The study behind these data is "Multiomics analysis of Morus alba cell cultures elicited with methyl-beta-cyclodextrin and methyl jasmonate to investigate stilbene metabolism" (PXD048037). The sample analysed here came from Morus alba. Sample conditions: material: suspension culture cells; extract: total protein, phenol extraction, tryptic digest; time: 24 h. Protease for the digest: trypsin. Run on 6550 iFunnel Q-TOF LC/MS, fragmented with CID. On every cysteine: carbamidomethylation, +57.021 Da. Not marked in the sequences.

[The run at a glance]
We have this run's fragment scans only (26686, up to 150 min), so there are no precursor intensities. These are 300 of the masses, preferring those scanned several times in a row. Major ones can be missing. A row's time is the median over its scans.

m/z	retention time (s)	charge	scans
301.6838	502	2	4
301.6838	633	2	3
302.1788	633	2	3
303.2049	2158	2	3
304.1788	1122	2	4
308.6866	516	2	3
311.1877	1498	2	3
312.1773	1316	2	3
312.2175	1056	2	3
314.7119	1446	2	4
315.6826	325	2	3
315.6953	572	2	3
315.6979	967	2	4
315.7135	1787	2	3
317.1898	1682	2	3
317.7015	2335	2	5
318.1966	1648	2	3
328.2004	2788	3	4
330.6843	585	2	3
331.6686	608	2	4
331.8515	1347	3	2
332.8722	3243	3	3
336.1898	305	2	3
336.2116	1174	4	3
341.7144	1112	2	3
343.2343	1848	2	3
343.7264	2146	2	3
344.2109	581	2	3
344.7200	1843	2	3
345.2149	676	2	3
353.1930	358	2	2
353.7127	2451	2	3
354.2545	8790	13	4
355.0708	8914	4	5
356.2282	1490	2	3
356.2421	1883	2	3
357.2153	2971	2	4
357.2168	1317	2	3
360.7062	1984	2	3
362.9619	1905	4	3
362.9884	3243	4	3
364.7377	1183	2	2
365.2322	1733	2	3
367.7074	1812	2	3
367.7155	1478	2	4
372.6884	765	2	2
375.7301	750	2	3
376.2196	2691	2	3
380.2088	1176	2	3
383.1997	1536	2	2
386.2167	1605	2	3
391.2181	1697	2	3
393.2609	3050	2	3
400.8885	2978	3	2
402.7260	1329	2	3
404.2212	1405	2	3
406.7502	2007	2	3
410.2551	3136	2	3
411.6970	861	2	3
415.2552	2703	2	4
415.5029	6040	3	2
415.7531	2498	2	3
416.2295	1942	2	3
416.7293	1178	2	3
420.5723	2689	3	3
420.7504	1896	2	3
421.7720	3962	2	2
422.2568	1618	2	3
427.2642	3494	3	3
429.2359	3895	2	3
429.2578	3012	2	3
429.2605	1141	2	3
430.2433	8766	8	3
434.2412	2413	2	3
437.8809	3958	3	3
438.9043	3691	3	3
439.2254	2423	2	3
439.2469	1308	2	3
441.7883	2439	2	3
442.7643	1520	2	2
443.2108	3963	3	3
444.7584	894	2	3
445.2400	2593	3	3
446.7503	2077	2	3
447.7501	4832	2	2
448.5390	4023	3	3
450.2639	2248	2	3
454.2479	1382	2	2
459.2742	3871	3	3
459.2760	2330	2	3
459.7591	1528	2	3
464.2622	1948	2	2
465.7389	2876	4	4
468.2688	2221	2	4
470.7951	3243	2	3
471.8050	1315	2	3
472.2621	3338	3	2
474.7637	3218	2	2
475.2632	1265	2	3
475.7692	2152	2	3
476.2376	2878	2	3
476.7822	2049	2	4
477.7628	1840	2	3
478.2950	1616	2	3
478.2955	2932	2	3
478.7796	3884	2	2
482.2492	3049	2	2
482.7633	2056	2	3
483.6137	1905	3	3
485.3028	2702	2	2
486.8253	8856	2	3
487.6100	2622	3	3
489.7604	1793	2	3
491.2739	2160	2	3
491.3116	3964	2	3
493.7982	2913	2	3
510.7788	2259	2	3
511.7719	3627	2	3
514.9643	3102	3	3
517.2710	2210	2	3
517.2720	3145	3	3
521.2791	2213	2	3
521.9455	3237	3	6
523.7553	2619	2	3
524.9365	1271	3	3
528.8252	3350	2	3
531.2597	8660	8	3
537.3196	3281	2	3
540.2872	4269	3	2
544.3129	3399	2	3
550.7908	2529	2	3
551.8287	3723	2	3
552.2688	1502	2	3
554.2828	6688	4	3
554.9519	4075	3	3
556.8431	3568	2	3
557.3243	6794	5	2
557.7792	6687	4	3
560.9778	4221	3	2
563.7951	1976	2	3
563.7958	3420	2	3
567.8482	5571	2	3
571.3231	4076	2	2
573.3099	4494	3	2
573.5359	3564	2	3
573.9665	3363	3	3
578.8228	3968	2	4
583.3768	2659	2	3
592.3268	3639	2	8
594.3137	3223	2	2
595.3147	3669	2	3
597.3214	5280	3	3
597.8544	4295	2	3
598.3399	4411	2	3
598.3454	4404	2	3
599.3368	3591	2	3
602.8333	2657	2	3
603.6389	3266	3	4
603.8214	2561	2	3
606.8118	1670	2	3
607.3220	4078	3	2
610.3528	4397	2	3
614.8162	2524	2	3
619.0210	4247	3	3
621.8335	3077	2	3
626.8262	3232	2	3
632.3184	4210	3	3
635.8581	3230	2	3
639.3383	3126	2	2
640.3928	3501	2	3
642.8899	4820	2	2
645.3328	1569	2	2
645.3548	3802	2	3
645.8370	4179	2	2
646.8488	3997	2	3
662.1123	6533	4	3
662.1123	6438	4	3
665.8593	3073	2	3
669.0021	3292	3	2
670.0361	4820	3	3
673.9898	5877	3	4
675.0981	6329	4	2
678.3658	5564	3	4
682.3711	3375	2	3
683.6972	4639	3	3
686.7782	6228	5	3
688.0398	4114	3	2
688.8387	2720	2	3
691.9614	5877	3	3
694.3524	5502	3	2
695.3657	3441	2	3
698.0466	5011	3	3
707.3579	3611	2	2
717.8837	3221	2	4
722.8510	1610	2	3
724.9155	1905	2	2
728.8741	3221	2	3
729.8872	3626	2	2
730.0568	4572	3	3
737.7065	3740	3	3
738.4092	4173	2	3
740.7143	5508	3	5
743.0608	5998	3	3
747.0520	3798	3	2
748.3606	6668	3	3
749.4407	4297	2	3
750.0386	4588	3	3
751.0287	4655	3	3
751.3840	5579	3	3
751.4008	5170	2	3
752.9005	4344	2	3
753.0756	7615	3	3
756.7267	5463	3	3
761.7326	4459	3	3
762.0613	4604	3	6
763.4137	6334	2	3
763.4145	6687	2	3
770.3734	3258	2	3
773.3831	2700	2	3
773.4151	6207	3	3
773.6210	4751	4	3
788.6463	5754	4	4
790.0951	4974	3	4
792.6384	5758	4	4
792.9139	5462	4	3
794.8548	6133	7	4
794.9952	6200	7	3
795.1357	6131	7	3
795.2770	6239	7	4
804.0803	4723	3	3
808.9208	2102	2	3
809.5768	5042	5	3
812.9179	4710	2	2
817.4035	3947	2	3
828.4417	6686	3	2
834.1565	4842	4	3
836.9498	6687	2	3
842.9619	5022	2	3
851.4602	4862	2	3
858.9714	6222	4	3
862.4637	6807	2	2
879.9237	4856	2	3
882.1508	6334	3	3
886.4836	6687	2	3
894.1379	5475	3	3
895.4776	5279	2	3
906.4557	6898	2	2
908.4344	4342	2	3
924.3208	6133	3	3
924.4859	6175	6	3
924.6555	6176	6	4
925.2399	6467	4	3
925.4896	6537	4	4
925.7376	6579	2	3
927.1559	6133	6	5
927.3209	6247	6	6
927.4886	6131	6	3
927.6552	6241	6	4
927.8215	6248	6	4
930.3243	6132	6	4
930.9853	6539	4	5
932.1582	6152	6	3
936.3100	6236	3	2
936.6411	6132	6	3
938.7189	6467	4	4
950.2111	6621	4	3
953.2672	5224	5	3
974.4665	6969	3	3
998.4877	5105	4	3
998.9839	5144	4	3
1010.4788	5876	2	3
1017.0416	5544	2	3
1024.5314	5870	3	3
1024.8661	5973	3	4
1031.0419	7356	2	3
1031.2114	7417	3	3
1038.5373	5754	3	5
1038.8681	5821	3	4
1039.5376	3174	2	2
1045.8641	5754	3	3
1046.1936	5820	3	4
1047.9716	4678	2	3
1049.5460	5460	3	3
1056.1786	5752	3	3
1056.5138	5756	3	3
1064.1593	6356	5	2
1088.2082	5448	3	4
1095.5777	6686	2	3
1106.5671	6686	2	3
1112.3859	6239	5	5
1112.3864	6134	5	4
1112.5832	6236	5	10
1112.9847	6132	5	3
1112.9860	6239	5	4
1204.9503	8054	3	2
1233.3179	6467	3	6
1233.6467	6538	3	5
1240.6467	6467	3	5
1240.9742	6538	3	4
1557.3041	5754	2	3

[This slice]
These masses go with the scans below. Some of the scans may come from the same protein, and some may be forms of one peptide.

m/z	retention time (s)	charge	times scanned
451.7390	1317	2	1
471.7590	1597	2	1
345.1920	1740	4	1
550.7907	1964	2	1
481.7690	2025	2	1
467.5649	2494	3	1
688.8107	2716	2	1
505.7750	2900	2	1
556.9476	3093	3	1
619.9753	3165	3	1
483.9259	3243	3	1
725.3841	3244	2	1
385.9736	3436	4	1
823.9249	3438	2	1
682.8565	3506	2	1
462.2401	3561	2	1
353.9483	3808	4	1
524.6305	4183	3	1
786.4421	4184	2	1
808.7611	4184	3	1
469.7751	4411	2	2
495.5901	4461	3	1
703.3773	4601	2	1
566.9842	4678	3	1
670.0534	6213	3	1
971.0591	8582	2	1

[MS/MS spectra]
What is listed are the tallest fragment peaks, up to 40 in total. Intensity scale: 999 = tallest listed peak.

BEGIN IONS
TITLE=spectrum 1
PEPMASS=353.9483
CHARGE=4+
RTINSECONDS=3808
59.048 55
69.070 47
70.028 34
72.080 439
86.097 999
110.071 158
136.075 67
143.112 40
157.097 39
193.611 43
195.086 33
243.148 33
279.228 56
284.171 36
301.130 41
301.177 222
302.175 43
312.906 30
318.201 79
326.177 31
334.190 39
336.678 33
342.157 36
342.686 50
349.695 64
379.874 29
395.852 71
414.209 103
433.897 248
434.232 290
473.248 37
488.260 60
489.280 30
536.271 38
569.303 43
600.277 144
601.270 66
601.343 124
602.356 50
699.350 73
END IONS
Candidate: LYHLDAVLGHFK
Reliability: 0.90
Lower-ranked matches: none
Protein: Glutathione S-transferase (L484_025426, W9RCX8, Morus notabilis)
Fragment matches: 72.080 imm. V | 86.097 imm. L/I | 110.071 imm. H | 136.075 imm. Y | 195.086 internal-GH | 301.130 internal-YH | 301.177 y5 2+ | 342.157 internal-GHF | 349.695 parent-NH3 4+ | 414.209 b3 | 433.897 y11 3+ | 434.232 y11 3+ 13C | 488.260 y4 | 601.343 y5

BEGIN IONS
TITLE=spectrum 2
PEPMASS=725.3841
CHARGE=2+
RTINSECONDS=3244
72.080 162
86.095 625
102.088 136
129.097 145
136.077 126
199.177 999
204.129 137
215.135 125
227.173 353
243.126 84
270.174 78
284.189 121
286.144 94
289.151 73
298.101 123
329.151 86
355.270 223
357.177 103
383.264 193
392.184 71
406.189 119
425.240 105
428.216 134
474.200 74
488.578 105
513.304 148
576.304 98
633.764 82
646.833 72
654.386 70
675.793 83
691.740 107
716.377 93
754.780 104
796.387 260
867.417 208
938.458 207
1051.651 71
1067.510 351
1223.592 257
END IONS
Candidate: LIGVEAAGYGLDSGK
Reliability: 0.99
Lower-ranked matches: none
Protein: Tryptophan synthase (L484_017799, W9RBZ6, Morus notabilis)
Fragment matches: 72.080 imm. V | 86.095 imm. L/I | 136.077 imm. Y | 199.177 a2 | 227.173 b2 | 355.270 a4 | 357.177 internal-GVEA | 383.264 b4 | 406.189 y4 | 576.304 y6 | 654.386 b7 | 716.377 parent-H2O 2+ | 796.387 y8 | 867.417 y9 | 938.458 y10 | 1067.510 y11 | 1223.592 y13

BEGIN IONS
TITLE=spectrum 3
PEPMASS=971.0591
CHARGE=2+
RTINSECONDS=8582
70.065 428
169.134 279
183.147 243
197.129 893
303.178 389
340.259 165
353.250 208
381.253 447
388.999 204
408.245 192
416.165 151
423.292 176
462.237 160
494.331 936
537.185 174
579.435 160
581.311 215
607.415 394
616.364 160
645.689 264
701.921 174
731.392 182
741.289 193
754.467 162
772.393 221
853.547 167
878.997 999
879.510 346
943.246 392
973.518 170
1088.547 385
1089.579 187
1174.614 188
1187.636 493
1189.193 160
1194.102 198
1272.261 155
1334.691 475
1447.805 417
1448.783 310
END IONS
Candidate: LAPVIIFVDEIDSLLGAR
Reliability: 0.99
Lower-ranked matches: none
Protein: ATPase family AAA domain-containing protein 1-A (L484_001108, W9SLA3, Morus notabilis)
Fragment matches: 70.065 imm. P | 169.134 internal-PV-CO | 197.129 internal-PV | 303.178 y3 | 381.253 b4 | 423.292 internal-PVII | 494.331 b5 | 607.415 b6 | 731.392 y7 | 853.547 b8 | 878.997 y16 2+ | 973.518 y9 | 1088.547 y10 | 1187.636 y11 | 1334.691 y12 | 1447.805 y13

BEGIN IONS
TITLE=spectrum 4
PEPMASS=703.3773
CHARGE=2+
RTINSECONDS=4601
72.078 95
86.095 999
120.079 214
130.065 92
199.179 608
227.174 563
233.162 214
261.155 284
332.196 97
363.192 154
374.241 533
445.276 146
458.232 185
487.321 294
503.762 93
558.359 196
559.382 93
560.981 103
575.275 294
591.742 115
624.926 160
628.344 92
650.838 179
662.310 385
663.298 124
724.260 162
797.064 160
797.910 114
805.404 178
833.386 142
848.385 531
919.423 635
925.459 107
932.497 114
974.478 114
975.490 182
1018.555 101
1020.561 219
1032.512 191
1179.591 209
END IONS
Candidate: IIFIAWSPDTSR
Reliability: 0.99
Lower-ranked matches: none
Protein: Actin-depolymerizing factor 2 (L484_025394, W9RCV0, Morus notabilis)
Fragment matches: 86.095 imm. L/I | 120.079 imm. F | 199.179 a2 | 227.174 b2 | 332.196 internal-FIA | 363.192 y3 | 374.241 b3 | 445.276 internal-IFIA | 487.321 b4 | 558.359 b5 | 575.275 y5 | 662.310 y6 | 848.385 y7 | 919.423 y8 | 1032.512 y9 | 1179.591 y10

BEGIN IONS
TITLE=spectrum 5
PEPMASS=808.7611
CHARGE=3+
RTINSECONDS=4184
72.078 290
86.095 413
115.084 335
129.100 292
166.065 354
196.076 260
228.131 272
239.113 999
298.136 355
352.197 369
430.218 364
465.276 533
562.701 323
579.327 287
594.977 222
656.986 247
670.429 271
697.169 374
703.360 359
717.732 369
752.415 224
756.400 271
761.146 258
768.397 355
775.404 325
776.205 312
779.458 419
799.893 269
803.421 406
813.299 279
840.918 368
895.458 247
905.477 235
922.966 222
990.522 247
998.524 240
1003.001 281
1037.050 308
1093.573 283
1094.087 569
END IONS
Candidate: THLINLSDKPEWYLAVNPEGK
Reliability: 0.90
Lower-ranked matches: none
Protein: Glutathione S-transferase (L484_025426, W9RCX8, Morus notabilis)
Fragment matches: 86.095 imm. L/I | 129.100 y1-H2O | 239.113 b2 | 352.197 b3 | 465.276 b4 | 579.327 b5 | 990.522 y9 | 1037.050 y18 2+ | 1093.573 y19 2+

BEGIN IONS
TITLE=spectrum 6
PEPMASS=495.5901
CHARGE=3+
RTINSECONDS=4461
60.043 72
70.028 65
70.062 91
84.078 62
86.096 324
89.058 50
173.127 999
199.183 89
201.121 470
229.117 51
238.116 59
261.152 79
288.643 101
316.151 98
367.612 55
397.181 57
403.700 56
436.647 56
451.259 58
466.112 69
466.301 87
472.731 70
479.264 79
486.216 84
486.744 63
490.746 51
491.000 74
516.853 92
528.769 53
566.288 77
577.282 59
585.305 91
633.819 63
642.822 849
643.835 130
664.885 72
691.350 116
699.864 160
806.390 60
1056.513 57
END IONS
Candidate: SLDILHDPWFNK
Reliability: 0.99
Lower-ranked matches: none
Protein: Malic enzyme (L484_023897, W9RFX4, Morus notabilis)
Fragment matches: 60.043 imm. S | 70.062 imm. P | 86.096 imm. L/I | 173.127 a2 | 201.121 b2 | 229.117 internal-LD | 261.152 y2 | 316.151 b3 | 403.700 y6 2+ | 528.769 y8 2+ | 577.282 y4-NH3 | 585.305 y9 2+ | 633.819 y10-H2O 2+ | 642.822 y10 2+ | 691.350 y5 | 806.390 y6 | 1056.513 y8

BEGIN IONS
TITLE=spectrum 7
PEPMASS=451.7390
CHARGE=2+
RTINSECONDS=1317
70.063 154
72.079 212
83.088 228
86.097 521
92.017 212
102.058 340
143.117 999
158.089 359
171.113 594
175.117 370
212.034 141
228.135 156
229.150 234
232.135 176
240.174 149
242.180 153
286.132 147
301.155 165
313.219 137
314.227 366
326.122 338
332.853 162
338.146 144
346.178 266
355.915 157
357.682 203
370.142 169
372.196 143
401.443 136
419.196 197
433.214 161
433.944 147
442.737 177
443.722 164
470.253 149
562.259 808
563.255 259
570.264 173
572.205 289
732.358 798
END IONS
Candidate: GLGLESNGR
Reliability: 0.99
Lower-ranked matches: none
Protein: RuvB-like helicase (L484_009480, W9QZR4, Morus notabilis)
Fragment matches: 86.097 imm. L/I | 143.117 a2 | 158.089 y1-NH3 | 171.113 b2 | 175.117 y1 | 228.135 b3 | 232.135 y2 | 346.178 y3 | 357.682 y7-H2O 2+ | 433.214 y4 | 442.737 parent-H2O 2+ | 470.253 b5 | 562.259 y5 | 732.358 y7

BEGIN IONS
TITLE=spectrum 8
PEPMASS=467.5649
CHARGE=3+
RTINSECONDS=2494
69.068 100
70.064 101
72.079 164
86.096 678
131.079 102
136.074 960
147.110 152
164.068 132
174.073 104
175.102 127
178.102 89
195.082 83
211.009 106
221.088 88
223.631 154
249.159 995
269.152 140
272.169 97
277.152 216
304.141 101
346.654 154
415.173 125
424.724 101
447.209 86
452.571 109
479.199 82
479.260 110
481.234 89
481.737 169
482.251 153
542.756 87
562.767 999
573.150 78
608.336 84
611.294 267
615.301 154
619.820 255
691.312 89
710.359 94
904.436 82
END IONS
Candidate: YIYGGHVAAYMR
Reliability: 0.90
Lower-ranked matches: none
Protein: 60S ribosomal protein L5 (L484_020380, W9RF78, Morus notabilis)
Fragment matches: 72.079 imm. V | 86.096 imm. L/I | 136.074 imm. Y | 221.088 internal-YG | 249.159 a2 | 277.152 b2 | 481.234 y9 2+ | 562.767 y10 2+ | 611.294 y5 | 691.312 b6 | 710.359 y6 | 904.436 y8

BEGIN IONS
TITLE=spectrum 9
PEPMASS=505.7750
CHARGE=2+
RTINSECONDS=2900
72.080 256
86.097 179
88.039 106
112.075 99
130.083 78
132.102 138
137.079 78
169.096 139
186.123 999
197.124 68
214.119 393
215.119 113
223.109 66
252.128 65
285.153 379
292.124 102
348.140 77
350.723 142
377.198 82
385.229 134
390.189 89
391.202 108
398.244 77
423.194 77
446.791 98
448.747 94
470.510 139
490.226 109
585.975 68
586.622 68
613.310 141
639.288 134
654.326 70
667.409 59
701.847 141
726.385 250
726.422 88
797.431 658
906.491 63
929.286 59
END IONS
Candidate: NVALYQFR
Reliability: 0.95
Lower-ranked matches: none
Protein: Proteasome subunit beta (L484_002590, W9SNM7, Morus notabilis)
Fragment matches: 72.080 imm. V | 86.097 imm. L/I | 186.123 a2 | 214.119 b2 | 285.153 b3 | 398.244 b4 | 448.747 y7 2+ | 613.310 y4 | 726.385 y5 | 797.431 y6

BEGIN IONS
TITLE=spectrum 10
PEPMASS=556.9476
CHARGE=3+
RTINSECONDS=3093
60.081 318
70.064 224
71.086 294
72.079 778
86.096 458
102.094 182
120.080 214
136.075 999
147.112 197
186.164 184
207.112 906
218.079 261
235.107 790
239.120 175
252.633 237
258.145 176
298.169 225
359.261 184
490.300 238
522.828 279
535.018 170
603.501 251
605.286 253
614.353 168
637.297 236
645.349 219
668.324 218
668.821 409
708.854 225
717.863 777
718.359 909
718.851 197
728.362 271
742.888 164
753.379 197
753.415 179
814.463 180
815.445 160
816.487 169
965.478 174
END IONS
Candidate: YAVSDGFDPDKDLVK
Reliability: 0.90
Lower-ranked matches: none
Protein: 4-hydroxy-3-methylbut-2-enyl diphosphate reductase (A0A0M4K5E2, Morus alba)
Fragment matches: 70.064 imm. P | 72.079 imm. V | 86.096 imm. L/I | 120.080 imm. F | 136.075 imm. Y | 147.112 y1 | 207.112 a2 | 235.107 b2 | 258.145 internal-AVS | 359.261 y3 | 668.324 y12 2+ | 708.854 y13-H2O 2+ | 717.863 y13 2+ | 718.359 y13 2+ 13C | 753.379 y14 2+ | 814.463 y7

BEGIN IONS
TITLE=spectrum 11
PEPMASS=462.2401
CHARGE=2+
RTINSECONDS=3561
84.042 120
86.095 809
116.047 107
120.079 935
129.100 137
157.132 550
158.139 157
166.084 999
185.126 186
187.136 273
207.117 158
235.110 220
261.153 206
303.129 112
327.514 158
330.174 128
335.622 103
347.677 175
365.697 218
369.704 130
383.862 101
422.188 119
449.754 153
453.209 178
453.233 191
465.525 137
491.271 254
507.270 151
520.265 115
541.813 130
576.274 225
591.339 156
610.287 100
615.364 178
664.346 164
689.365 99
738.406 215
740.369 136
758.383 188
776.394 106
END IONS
Candidate: FSLSHSVF
Reliability: 0.90
Lower-ranked matches: none
Protein: Mitochondrial import receptor subunit TOM40-1-like protein (L484_021734, W9RWE4, Morus notabilis)
Fragment matches: 86.095 imm. L/I | 120.079 imm. F | 166.084 y1 | 235.110 b2 | 453.233 parent-H2O 2+ | 576.274 y5 | 689.365 y6 | 740.369 b7-H2O | 758.383 b7 | 776.394 y7

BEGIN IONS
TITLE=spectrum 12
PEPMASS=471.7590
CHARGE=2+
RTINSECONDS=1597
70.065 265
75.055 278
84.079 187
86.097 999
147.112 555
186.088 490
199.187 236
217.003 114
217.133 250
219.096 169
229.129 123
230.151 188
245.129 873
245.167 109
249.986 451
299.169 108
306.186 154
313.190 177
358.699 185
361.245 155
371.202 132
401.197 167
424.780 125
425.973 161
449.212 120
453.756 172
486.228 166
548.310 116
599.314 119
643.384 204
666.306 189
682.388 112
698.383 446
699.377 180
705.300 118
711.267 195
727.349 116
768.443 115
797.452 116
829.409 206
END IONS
Candidate: IMVLDSHK
Reliability: 0.99
Lower-ranked matches: none
Protein: Proteasome subunit beta (L484_002590, W9SNM7, Morus notabilis)
Fragment matches: 84.079 imm. K-NH3 | 86.097 imm. L/I | 147.112 y1 | 217.133 a2 | 245.129 b2 | 371.202 y3 | 486.228 y4 | 599.314 y5 | 698.383 y6 | 829.409 y7

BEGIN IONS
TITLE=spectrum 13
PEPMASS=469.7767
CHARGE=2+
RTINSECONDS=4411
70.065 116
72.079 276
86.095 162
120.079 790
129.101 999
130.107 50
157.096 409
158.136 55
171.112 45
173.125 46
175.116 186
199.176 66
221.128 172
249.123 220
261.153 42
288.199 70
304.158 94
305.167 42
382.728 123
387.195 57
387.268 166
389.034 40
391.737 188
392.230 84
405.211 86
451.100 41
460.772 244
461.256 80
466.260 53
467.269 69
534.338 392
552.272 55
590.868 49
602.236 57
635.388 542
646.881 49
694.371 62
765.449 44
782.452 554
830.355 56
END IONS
Candidate: GVFTFVLR
Reliability: 0.99
Lower-ranked matches: none
Protein: 60S acidic ribosomal protein P3-2 (L484_009210, W9SDZ4, Morus notabilis)
Fragment matches: 72.079 imm. V | 86.095 imm. L/I | 120.079 imm. F | 129.101 a2 | 157.096 b2 | 175.116 y1 | 221.128 internal-FT-CO | 249.123 internal-FT | 288.199 y2 | 382.728 y6-H2O 2+ | 387.195 b4-H2O | 387.268 y3 | 391.737 y6 2+ | 405.211 b4 | 460.772 parent-H2O 2+ | 461.256 parent-NH3 2+ | 534.338 y4 | 552.272 b5 | 635.388 y5 | 782.452 y6

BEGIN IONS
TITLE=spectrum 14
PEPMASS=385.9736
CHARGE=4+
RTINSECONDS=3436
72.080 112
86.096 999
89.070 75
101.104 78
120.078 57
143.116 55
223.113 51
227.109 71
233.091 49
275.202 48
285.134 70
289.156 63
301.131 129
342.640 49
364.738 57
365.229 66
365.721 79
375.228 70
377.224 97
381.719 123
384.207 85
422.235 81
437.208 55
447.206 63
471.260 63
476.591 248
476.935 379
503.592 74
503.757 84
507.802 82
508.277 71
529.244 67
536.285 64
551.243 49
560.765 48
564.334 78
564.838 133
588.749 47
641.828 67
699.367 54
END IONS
Candidate: LYHLDAVLGHFKK
Reliability: 0.90
Lower-ranked matches: none
Protein: Glutathione S-transferase (L484_025426, W9RCX8, Morus notabilis)
Fragment matches: 72.080 imm. V | 86.096 imm. L/I | 120.078 imm. F | 275.202 y2 | 285.134 internal-HF | 301.131 internal-YH | 365.229 y6 2+ | 381.719 parent-NH3 4+ | 476.591 y12 3+ | 529.244 internal-YHLD | 564.334 y10 2+

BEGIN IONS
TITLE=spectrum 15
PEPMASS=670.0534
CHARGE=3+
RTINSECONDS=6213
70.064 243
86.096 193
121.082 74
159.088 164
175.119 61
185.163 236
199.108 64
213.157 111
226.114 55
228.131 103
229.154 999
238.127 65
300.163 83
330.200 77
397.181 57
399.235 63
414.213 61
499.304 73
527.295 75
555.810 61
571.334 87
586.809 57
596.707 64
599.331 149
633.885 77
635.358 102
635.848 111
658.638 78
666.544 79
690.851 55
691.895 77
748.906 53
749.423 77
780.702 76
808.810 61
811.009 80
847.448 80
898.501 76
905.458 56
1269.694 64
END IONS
Candidate: VIWLNLPSAFSLHLIER
Reliability: 0.90
Lower-ranked matches: none
Protein: VOC domain-containing protein (L484_005419, W9R0U6, Morus notabilis)
Fragment matches: 70.064 imm. P | 86.096 imm. L/I | 175.119 y1 | 185.163 a2 | 213.157 b2 | 399.235 b3 | 414.213 internal-WLN | 527.295 internal-IWLN | 599.331 y15 3+ | 635.358 y11 2+ | 691.895 y12 2+ | 748.906 y13 2+ | 898.501 y15 2+ | 1269.694 y11

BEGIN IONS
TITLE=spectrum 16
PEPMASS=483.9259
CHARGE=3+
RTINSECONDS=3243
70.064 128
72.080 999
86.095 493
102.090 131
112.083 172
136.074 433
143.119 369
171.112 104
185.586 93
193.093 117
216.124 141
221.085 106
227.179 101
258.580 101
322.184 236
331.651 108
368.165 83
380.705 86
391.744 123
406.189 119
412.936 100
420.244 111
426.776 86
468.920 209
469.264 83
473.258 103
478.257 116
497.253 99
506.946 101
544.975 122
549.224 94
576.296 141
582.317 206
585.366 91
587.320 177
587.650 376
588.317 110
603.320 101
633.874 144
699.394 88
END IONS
Same neutral mass as scan 2, in a different charge state and at about the same time. Recurring here: scan 2's b2, y4 and y6.
Candidate: LIGVEAAGYGLDSGK
Reliability: 0.60
Lower-ranked matches: none
Protein: Tryptophan synthase (L484_017799, W9RBZ6, Morus notabilis), if the peptide is right
Fragment matches: 72.080 imm. V | 86.095 imm. L/I | 136.074 imm. Y | 227.179 b2 | 406.189 y4 | 478.257 parent-NH3 3+ | 576.296 y6

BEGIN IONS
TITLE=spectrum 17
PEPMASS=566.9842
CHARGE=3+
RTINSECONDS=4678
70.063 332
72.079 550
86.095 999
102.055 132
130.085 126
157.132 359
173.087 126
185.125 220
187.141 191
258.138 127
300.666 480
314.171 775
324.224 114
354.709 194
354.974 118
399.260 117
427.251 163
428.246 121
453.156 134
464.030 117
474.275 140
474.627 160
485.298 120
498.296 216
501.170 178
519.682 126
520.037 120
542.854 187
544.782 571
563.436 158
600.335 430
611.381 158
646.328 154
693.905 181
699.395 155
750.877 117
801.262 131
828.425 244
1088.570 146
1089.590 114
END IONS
Candidate: AIAELIPYEVPNIEK
Reliability: 0.90
Lower-ranked matches: none
Protein: Clathrin light chain (L484_012108, W9RNL7, Morus notabilis)
Fragment matches: 70.063 imm. P | 72.079 imm. V | 86.095 imm. L/I | 102.055 imm. E | 130.085 y1-NH3 | 157.132 a2 | 185.125 b2 | 300.666 y5 2+ | 314.171 internal-IAE | 427.251 internal-IAEL | 498.296 b5 | 544.782 y9 2+ | 600.335 y5 | 611.381 b6 | 699.395 y6 | 1088.570 y9

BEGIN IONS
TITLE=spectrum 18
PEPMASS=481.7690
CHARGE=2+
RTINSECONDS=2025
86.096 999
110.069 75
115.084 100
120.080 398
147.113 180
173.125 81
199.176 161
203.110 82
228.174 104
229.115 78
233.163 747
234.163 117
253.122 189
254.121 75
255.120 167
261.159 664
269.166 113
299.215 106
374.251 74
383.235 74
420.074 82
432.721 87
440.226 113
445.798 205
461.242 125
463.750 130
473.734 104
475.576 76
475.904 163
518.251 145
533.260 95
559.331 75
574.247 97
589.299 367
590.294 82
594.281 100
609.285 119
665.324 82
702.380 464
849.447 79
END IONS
Candidate: LFLANQEK
Reliability: 0.98
Lower-ranked matches: none
Protein: Clathrin light chain (L484_026403, W9QXZ9, Morus notabilis)
Fragment matches: 86.096 imm. L/I | 120.080 imm. F | 147.113 y1 | 233.163 a2 | 261.159 b2 | 374.251 b3 | 518.251 y4 | 559.331 b5 | 589.299 y5 | 702.380 y6 | 849.447 y7

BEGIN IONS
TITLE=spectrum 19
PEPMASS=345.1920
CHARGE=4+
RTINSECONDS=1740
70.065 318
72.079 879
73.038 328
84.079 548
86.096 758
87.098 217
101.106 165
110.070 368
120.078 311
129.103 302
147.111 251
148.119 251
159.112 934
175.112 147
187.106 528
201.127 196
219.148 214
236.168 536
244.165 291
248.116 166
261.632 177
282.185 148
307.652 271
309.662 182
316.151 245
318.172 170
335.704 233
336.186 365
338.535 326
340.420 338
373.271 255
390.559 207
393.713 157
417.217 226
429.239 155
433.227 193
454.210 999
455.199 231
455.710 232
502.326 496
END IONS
Candidate: HAGFHLDEVKPK
Reliability: 0.70
Lower-ranked matches: none
Protein: CobW C-terminal domain-containing protein (L484_025717, W9R3X1, Morus notabilis), if the peptide is right
Fragment matches: 70.065 imm. P | 72.079 imm. V | 84.079 imm. K-NH3 | 86.096 imm. L/I | 101.106 imm. K | 110.070 imm. H | 120.078 imm. F | 129.103 y1-H2O | 147.111 y1 | 236.168 y4 2+ | 244.165 y2 | 248.116 b3-H2O | 454.210 b8 2+

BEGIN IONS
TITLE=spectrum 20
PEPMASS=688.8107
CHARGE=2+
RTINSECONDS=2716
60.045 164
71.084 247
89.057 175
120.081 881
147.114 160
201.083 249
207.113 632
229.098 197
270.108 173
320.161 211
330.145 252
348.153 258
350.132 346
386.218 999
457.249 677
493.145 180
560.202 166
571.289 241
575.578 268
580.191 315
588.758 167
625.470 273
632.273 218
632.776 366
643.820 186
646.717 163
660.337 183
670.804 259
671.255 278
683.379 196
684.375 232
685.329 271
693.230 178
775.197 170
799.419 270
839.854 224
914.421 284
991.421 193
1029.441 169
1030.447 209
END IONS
Candidate: [Acetyl]-ASFDDDLNAPNR
Reliability: 0.99
Lower-ranked matches: none
Protein: Clathrin light chain (L484_012108, W9RNL7, Morus notabilis)
Fragment matches: 60.045 imm. S | 120.081 imm. F | 201.083 b2 | 320.161 a3 | 330.145 b3-H2O | 348.153 b3 | 350.132 internal-SFD | 386.218 y3 | 457.249 y4 | 560.202 b5-H2O | 571.289 y5 | 588.758 y10 2+ | 632.273 y11 2+ | 684.375 y6 | 693.230 b6 | 799.419 y7 | 914.421 y8 | 1029.441 y9 | 1030.447 y9 13C

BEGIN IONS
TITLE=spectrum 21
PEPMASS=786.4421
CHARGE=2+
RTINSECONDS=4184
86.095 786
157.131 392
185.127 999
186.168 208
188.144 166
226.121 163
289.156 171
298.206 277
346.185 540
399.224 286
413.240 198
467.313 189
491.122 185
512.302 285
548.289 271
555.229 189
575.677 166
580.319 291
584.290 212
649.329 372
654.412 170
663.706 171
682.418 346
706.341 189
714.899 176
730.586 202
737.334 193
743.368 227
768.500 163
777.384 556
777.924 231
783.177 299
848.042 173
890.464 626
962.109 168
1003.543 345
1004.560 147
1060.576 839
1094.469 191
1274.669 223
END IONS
Candidate: ALLDVGLIQTTTGNR
Reliability: 0.99
Lower-ranked matches: none
Protein: 60S ribosomal protein L5 (L484_020380, W9RF78, Morus notabilis)
Fragment matches: 86.095 imm. L/I | 157.131 a2 | 185.127 b2 | 289.156 y2 | 346.185 y3 | 413.240 b4 | 512.302 b5 | 548.289 y5 | 580.319 y11 2+ | 649.329 y6 | 682.418 b7 | 777.384 y7 | 777.924 parent-NH3 2+ | 890.464 y8 | 1003.543 y9 | 1060.576 y10 | 1274.669 y12

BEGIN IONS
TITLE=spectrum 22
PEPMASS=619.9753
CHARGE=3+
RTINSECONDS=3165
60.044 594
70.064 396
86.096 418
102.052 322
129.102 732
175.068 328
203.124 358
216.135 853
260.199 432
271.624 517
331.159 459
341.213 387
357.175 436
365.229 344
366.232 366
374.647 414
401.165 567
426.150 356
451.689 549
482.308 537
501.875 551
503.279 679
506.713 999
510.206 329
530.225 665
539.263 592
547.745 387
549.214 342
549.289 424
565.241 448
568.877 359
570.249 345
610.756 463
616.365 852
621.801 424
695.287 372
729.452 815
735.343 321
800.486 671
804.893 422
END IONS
Candidate: SKDPNDGSEQALLNELK
Reliability: 0.99
Lower-ranked matches: none
Protein: Glutathione S-transferase (L484_025426, W9RCX8, Morus notabilis)
Fragment matches: 60.044 a1 | 70.064 imm. P | 86.096 imm. L/I | 129.102 y1-H2O | 216.135 b2 | 260.199 y2 | 331.159 b3 | 357.175 internal-LNE | 365.229 y6 2+ | 401.165 b8 2+ | 503.279 y4 | 565.241 b11 2+ | 616.365 y5 | 729.452 y6 | 735.343 b14 2+ | 800.486 y7

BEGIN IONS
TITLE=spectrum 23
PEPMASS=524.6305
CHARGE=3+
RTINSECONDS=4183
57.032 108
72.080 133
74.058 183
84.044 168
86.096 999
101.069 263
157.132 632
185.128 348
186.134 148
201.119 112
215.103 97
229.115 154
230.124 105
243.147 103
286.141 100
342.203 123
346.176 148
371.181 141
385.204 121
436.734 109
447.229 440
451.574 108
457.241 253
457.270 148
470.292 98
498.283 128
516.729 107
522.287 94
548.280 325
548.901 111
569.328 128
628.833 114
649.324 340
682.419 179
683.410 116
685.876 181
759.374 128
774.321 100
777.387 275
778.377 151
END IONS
Same neutral mass as scan 21, at another charge and at about the same time. The peaks in common include scan 21's b2, b7, y5, y6 and y7.
Candidate: ALLDVGLIQTTTGNR
Reliability: 0.99
Lower-ranked matches: none
Protein: 60S ribosomal protein L5 (L484_020380, W9RF78, Morus notabilis)
Fragment matches: 72.080 imm. V | 74.058 imm. T | 84.044 imm. Q-NH3 | 86.096 imm. L/I | 101.069 imm. Q | 157.132 a2 | 185.128 b2 | 215.103 internal-DV | 229.115 internal-LD | 342.203 internal-LLD | 385.204 internal-LDVG | 436.734 y8-H2O 2+ | 447.229 y4 | 548.280 y5 | 569.328 b6 | 628.833 y12-H2O 2+ | 649.324 y6 | 682.419 b7 | 759.374 y7-H2O | 777.387 y7

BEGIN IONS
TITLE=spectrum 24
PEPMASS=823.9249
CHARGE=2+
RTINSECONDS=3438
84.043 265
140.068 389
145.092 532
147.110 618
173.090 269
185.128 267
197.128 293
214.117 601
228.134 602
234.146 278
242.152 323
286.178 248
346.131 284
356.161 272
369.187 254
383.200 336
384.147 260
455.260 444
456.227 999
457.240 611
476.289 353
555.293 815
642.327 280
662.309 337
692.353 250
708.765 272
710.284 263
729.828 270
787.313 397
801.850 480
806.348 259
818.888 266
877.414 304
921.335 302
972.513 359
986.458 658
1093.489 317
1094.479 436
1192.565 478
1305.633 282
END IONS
Candidate: NVQIVDTTCPWVSK
Reliability: 0.90
Lower-ranked matches: none
Protein: 4-hydroxy-3-methylbut-2-enyl diphosphate reductase (A0A0M4K5E2, Morus alba)
Fragment matches: 84.043 imm. Q-NH3 | 147.110 y1 | 214.117 b2 | 234.146 y2 | 455.260 b4 | 877.414 y7 | 1093.489 y9 | 1192.565 y10 | 1305.633 y11

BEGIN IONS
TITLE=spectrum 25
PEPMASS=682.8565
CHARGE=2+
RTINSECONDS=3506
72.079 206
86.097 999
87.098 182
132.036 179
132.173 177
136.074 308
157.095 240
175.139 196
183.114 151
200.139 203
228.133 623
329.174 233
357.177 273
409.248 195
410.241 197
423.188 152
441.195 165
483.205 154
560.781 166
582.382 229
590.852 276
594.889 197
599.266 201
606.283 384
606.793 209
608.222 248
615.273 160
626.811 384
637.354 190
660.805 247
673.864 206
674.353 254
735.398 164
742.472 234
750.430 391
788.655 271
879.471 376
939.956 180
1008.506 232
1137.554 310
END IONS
Candidate: LNEEEIVEYVK
Reliability: 0.99
Lower-ranked matches: none
Protein: Malic enzyme (L484_023897, W9RFX4, Morus notabilis)
Fragment matches: 72.079 imm. V | 86.097 imm. L/I | 136.074 imm. Y | 200.139 a2 | 228.133 b2 | 329.174 a3 | 357.177 b3 | 409.248 y3 | 560.781 y9-NH3 2+ | 615.273 b5 | 637.354 y5 | 750.430 y6 | 879.471 y7 | 1008.506 y8 | 1137.554 y9

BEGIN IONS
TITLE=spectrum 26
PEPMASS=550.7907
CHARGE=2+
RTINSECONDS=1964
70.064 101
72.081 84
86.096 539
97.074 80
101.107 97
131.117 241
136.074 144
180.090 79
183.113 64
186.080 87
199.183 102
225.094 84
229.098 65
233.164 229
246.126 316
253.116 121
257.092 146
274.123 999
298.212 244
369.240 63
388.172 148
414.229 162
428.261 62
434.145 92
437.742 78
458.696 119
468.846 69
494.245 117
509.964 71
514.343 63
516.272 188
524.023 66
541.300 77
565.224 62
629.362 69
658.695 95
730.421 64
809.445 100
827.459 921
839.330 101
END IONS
Candidate: LCPTLPNGTK
Reliability: 0.99
Lower-ranked matches: none
Protein: Tryptophan synthase (L484_017799, W9RBZ6, Morus notabilis)
Fragment matches: 70.064 imm. P | 86.096 imm. L/I | 101.107 imm. K | 246.126 a2 | 274.123 b2 | 414.229 y8 2+ | 494.245 y9 2+ | 516.272 y5 | 629.362 y6 | 730.421 y7 | 809.445 y8-H2O | 827.459 y8

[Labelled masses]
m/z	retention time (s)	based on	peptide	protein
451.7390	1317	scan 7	GLGLESNGR	RuvB-like helicase (W9QZR4)
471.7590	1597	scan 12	IMVLDSHK	Proteasome subunit beta (W9SNM7)
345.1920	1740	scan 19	HAGFHLDEVKPK (uncertain)	CobW C-terminal domain-containing protein (W9R3X1), if the peptide is right
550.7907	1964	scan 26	LCPTLPNGTK	Tryptophan synthase (W9RBZ6)
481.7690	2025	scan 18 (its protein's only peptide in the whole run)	LFLANQEK	Clathrin light chain (W9QXZ9) (rests on one peptide)
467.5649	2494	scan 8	YIYGGHVAAYMR	60S ribosomal protein L5 (W9RF78)
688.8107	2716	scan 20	[Acetyl]-ASFDDDLNAPNR	Clathrin light chain (W9RNL7)
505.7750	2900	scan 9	NVALYQFR	Proteasome subunit beta (W9SNM7)
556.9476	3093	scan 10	YAVSDGFDPDKDLVK	4-hydroxy-3-methylbut-2-enyl diphosphate reductase (A0A0M4K5E2)
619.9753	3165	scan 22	SKDPNDGSEQALLNELK	Glutathione S-transferase (W9RCX8)
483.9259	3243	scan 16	LIGVEAAGYGLDSGK (uncertain)	Tryptophan synthase (W9RBZ6), if the peptide is right
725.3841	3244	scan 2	LIGVEAAGYGLDSGK	Tryptophan synthase (W9RBZ6)
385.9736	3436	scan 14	LYHLDAVLGHFKK	Glutathione S-transferase (W9RCX8)
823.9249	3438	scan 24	NVQIVDTTCPWVSK	4-hydroxy-3-methylbut-2-enyl diphosphate reductase (A0A0M4K5E2)
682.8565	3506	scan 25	LNEEEIVEYVK	Malic enzyme (W9RFX4)
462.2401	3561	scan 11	FSLSHSVF	Mitochondrial import receptor subunit TOM40-1-like protein (W9RWE4)
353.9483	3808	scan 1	LYHLDAVLGHFK	Glutathione S-transferase (W9RCX8)
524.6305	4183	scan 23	ALLDVGLIQTTTGNR	60S ribosomal protein L5 (W9RF78)
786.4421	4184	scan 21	ALLDVGLIQTTTGNR	60S ribosomal protein L5 (W9RF78)
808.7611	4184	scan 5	THLINLSDKPEWYLAVNPEGK	Glutathione S-transferase (W9RCX8)
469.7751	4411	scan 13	GVFTFVLR	60S acidic ribosomal protein P3-2 (W9SDZ4)
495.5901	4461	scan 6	SLDILHDPWFNK	Malic enzyme (W9RFX4)
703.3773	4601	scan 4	IIFIAWSPDTSR	Actin-depolymerizing factor 2 (W9RCV0)
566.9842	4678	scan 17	AIAELIPYEVPNIEK	Clathrin light chain (W9RNL7)
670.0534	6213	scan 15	VIWLNLPSAFSLHLIER	VOC domain-containing protein (W9R0U6)
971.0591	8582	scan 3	LAPVIIFVDEIDSLLGAR	ATPase family AAA domain-containing protein 1-A (W9SLA3)

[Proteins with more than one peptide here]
- Scans 1, 5, 14 and 22: 4 peptides of Glutathione S-transferase (L484_025426, W9RCX8, Morus notabilis). These scans cover residues 39-59, 112-128 and 157-169 of its 242 residues.
- Scans 2 and 26: 2 peptides of Tryptophan synthase (L484_017799, W9RBZ6, Morus notabilis). These scans cover residues 330-344 and 439-448 of its 552 residues. Scan 16 may belong here too.
- Scans 6 and 25: 2 peptides of Malic enzyme (L484_023897, W9RFX4, Morus notabilis). These scans cover residues 81-92 and 632-642 of its 658 residues.
- Scans 8, 21 and 23: 2 peptides of 60S ribosomal protein L5 (L484_020380, W9RF78, Morus notabilis). These scans cover residues 148-162 and 202-213 of its 305 residues.
- Scans 9 and 12: 2 peptides of Proteasome subunit beta (L484_002590, W9SNM7, Morus notabilis). These scans cover residues 35-42 and 63-70 of its 205 residues.
- Scans 10 and 24: 2 peptides of 4-hydroxy-3-methylbut-2-enyl diphosphate reductase (A0A0M4K5E2, Morus alba). These scans cover residues 200-213 and 286-300 of its 461 residues.
- Scans 17 and 20: 2 peptides of Clathrin light chain (L484_012108, W9RNL7, Morus notabilis). These scans cover residues 2-13 and 202-216 of its 322 residues.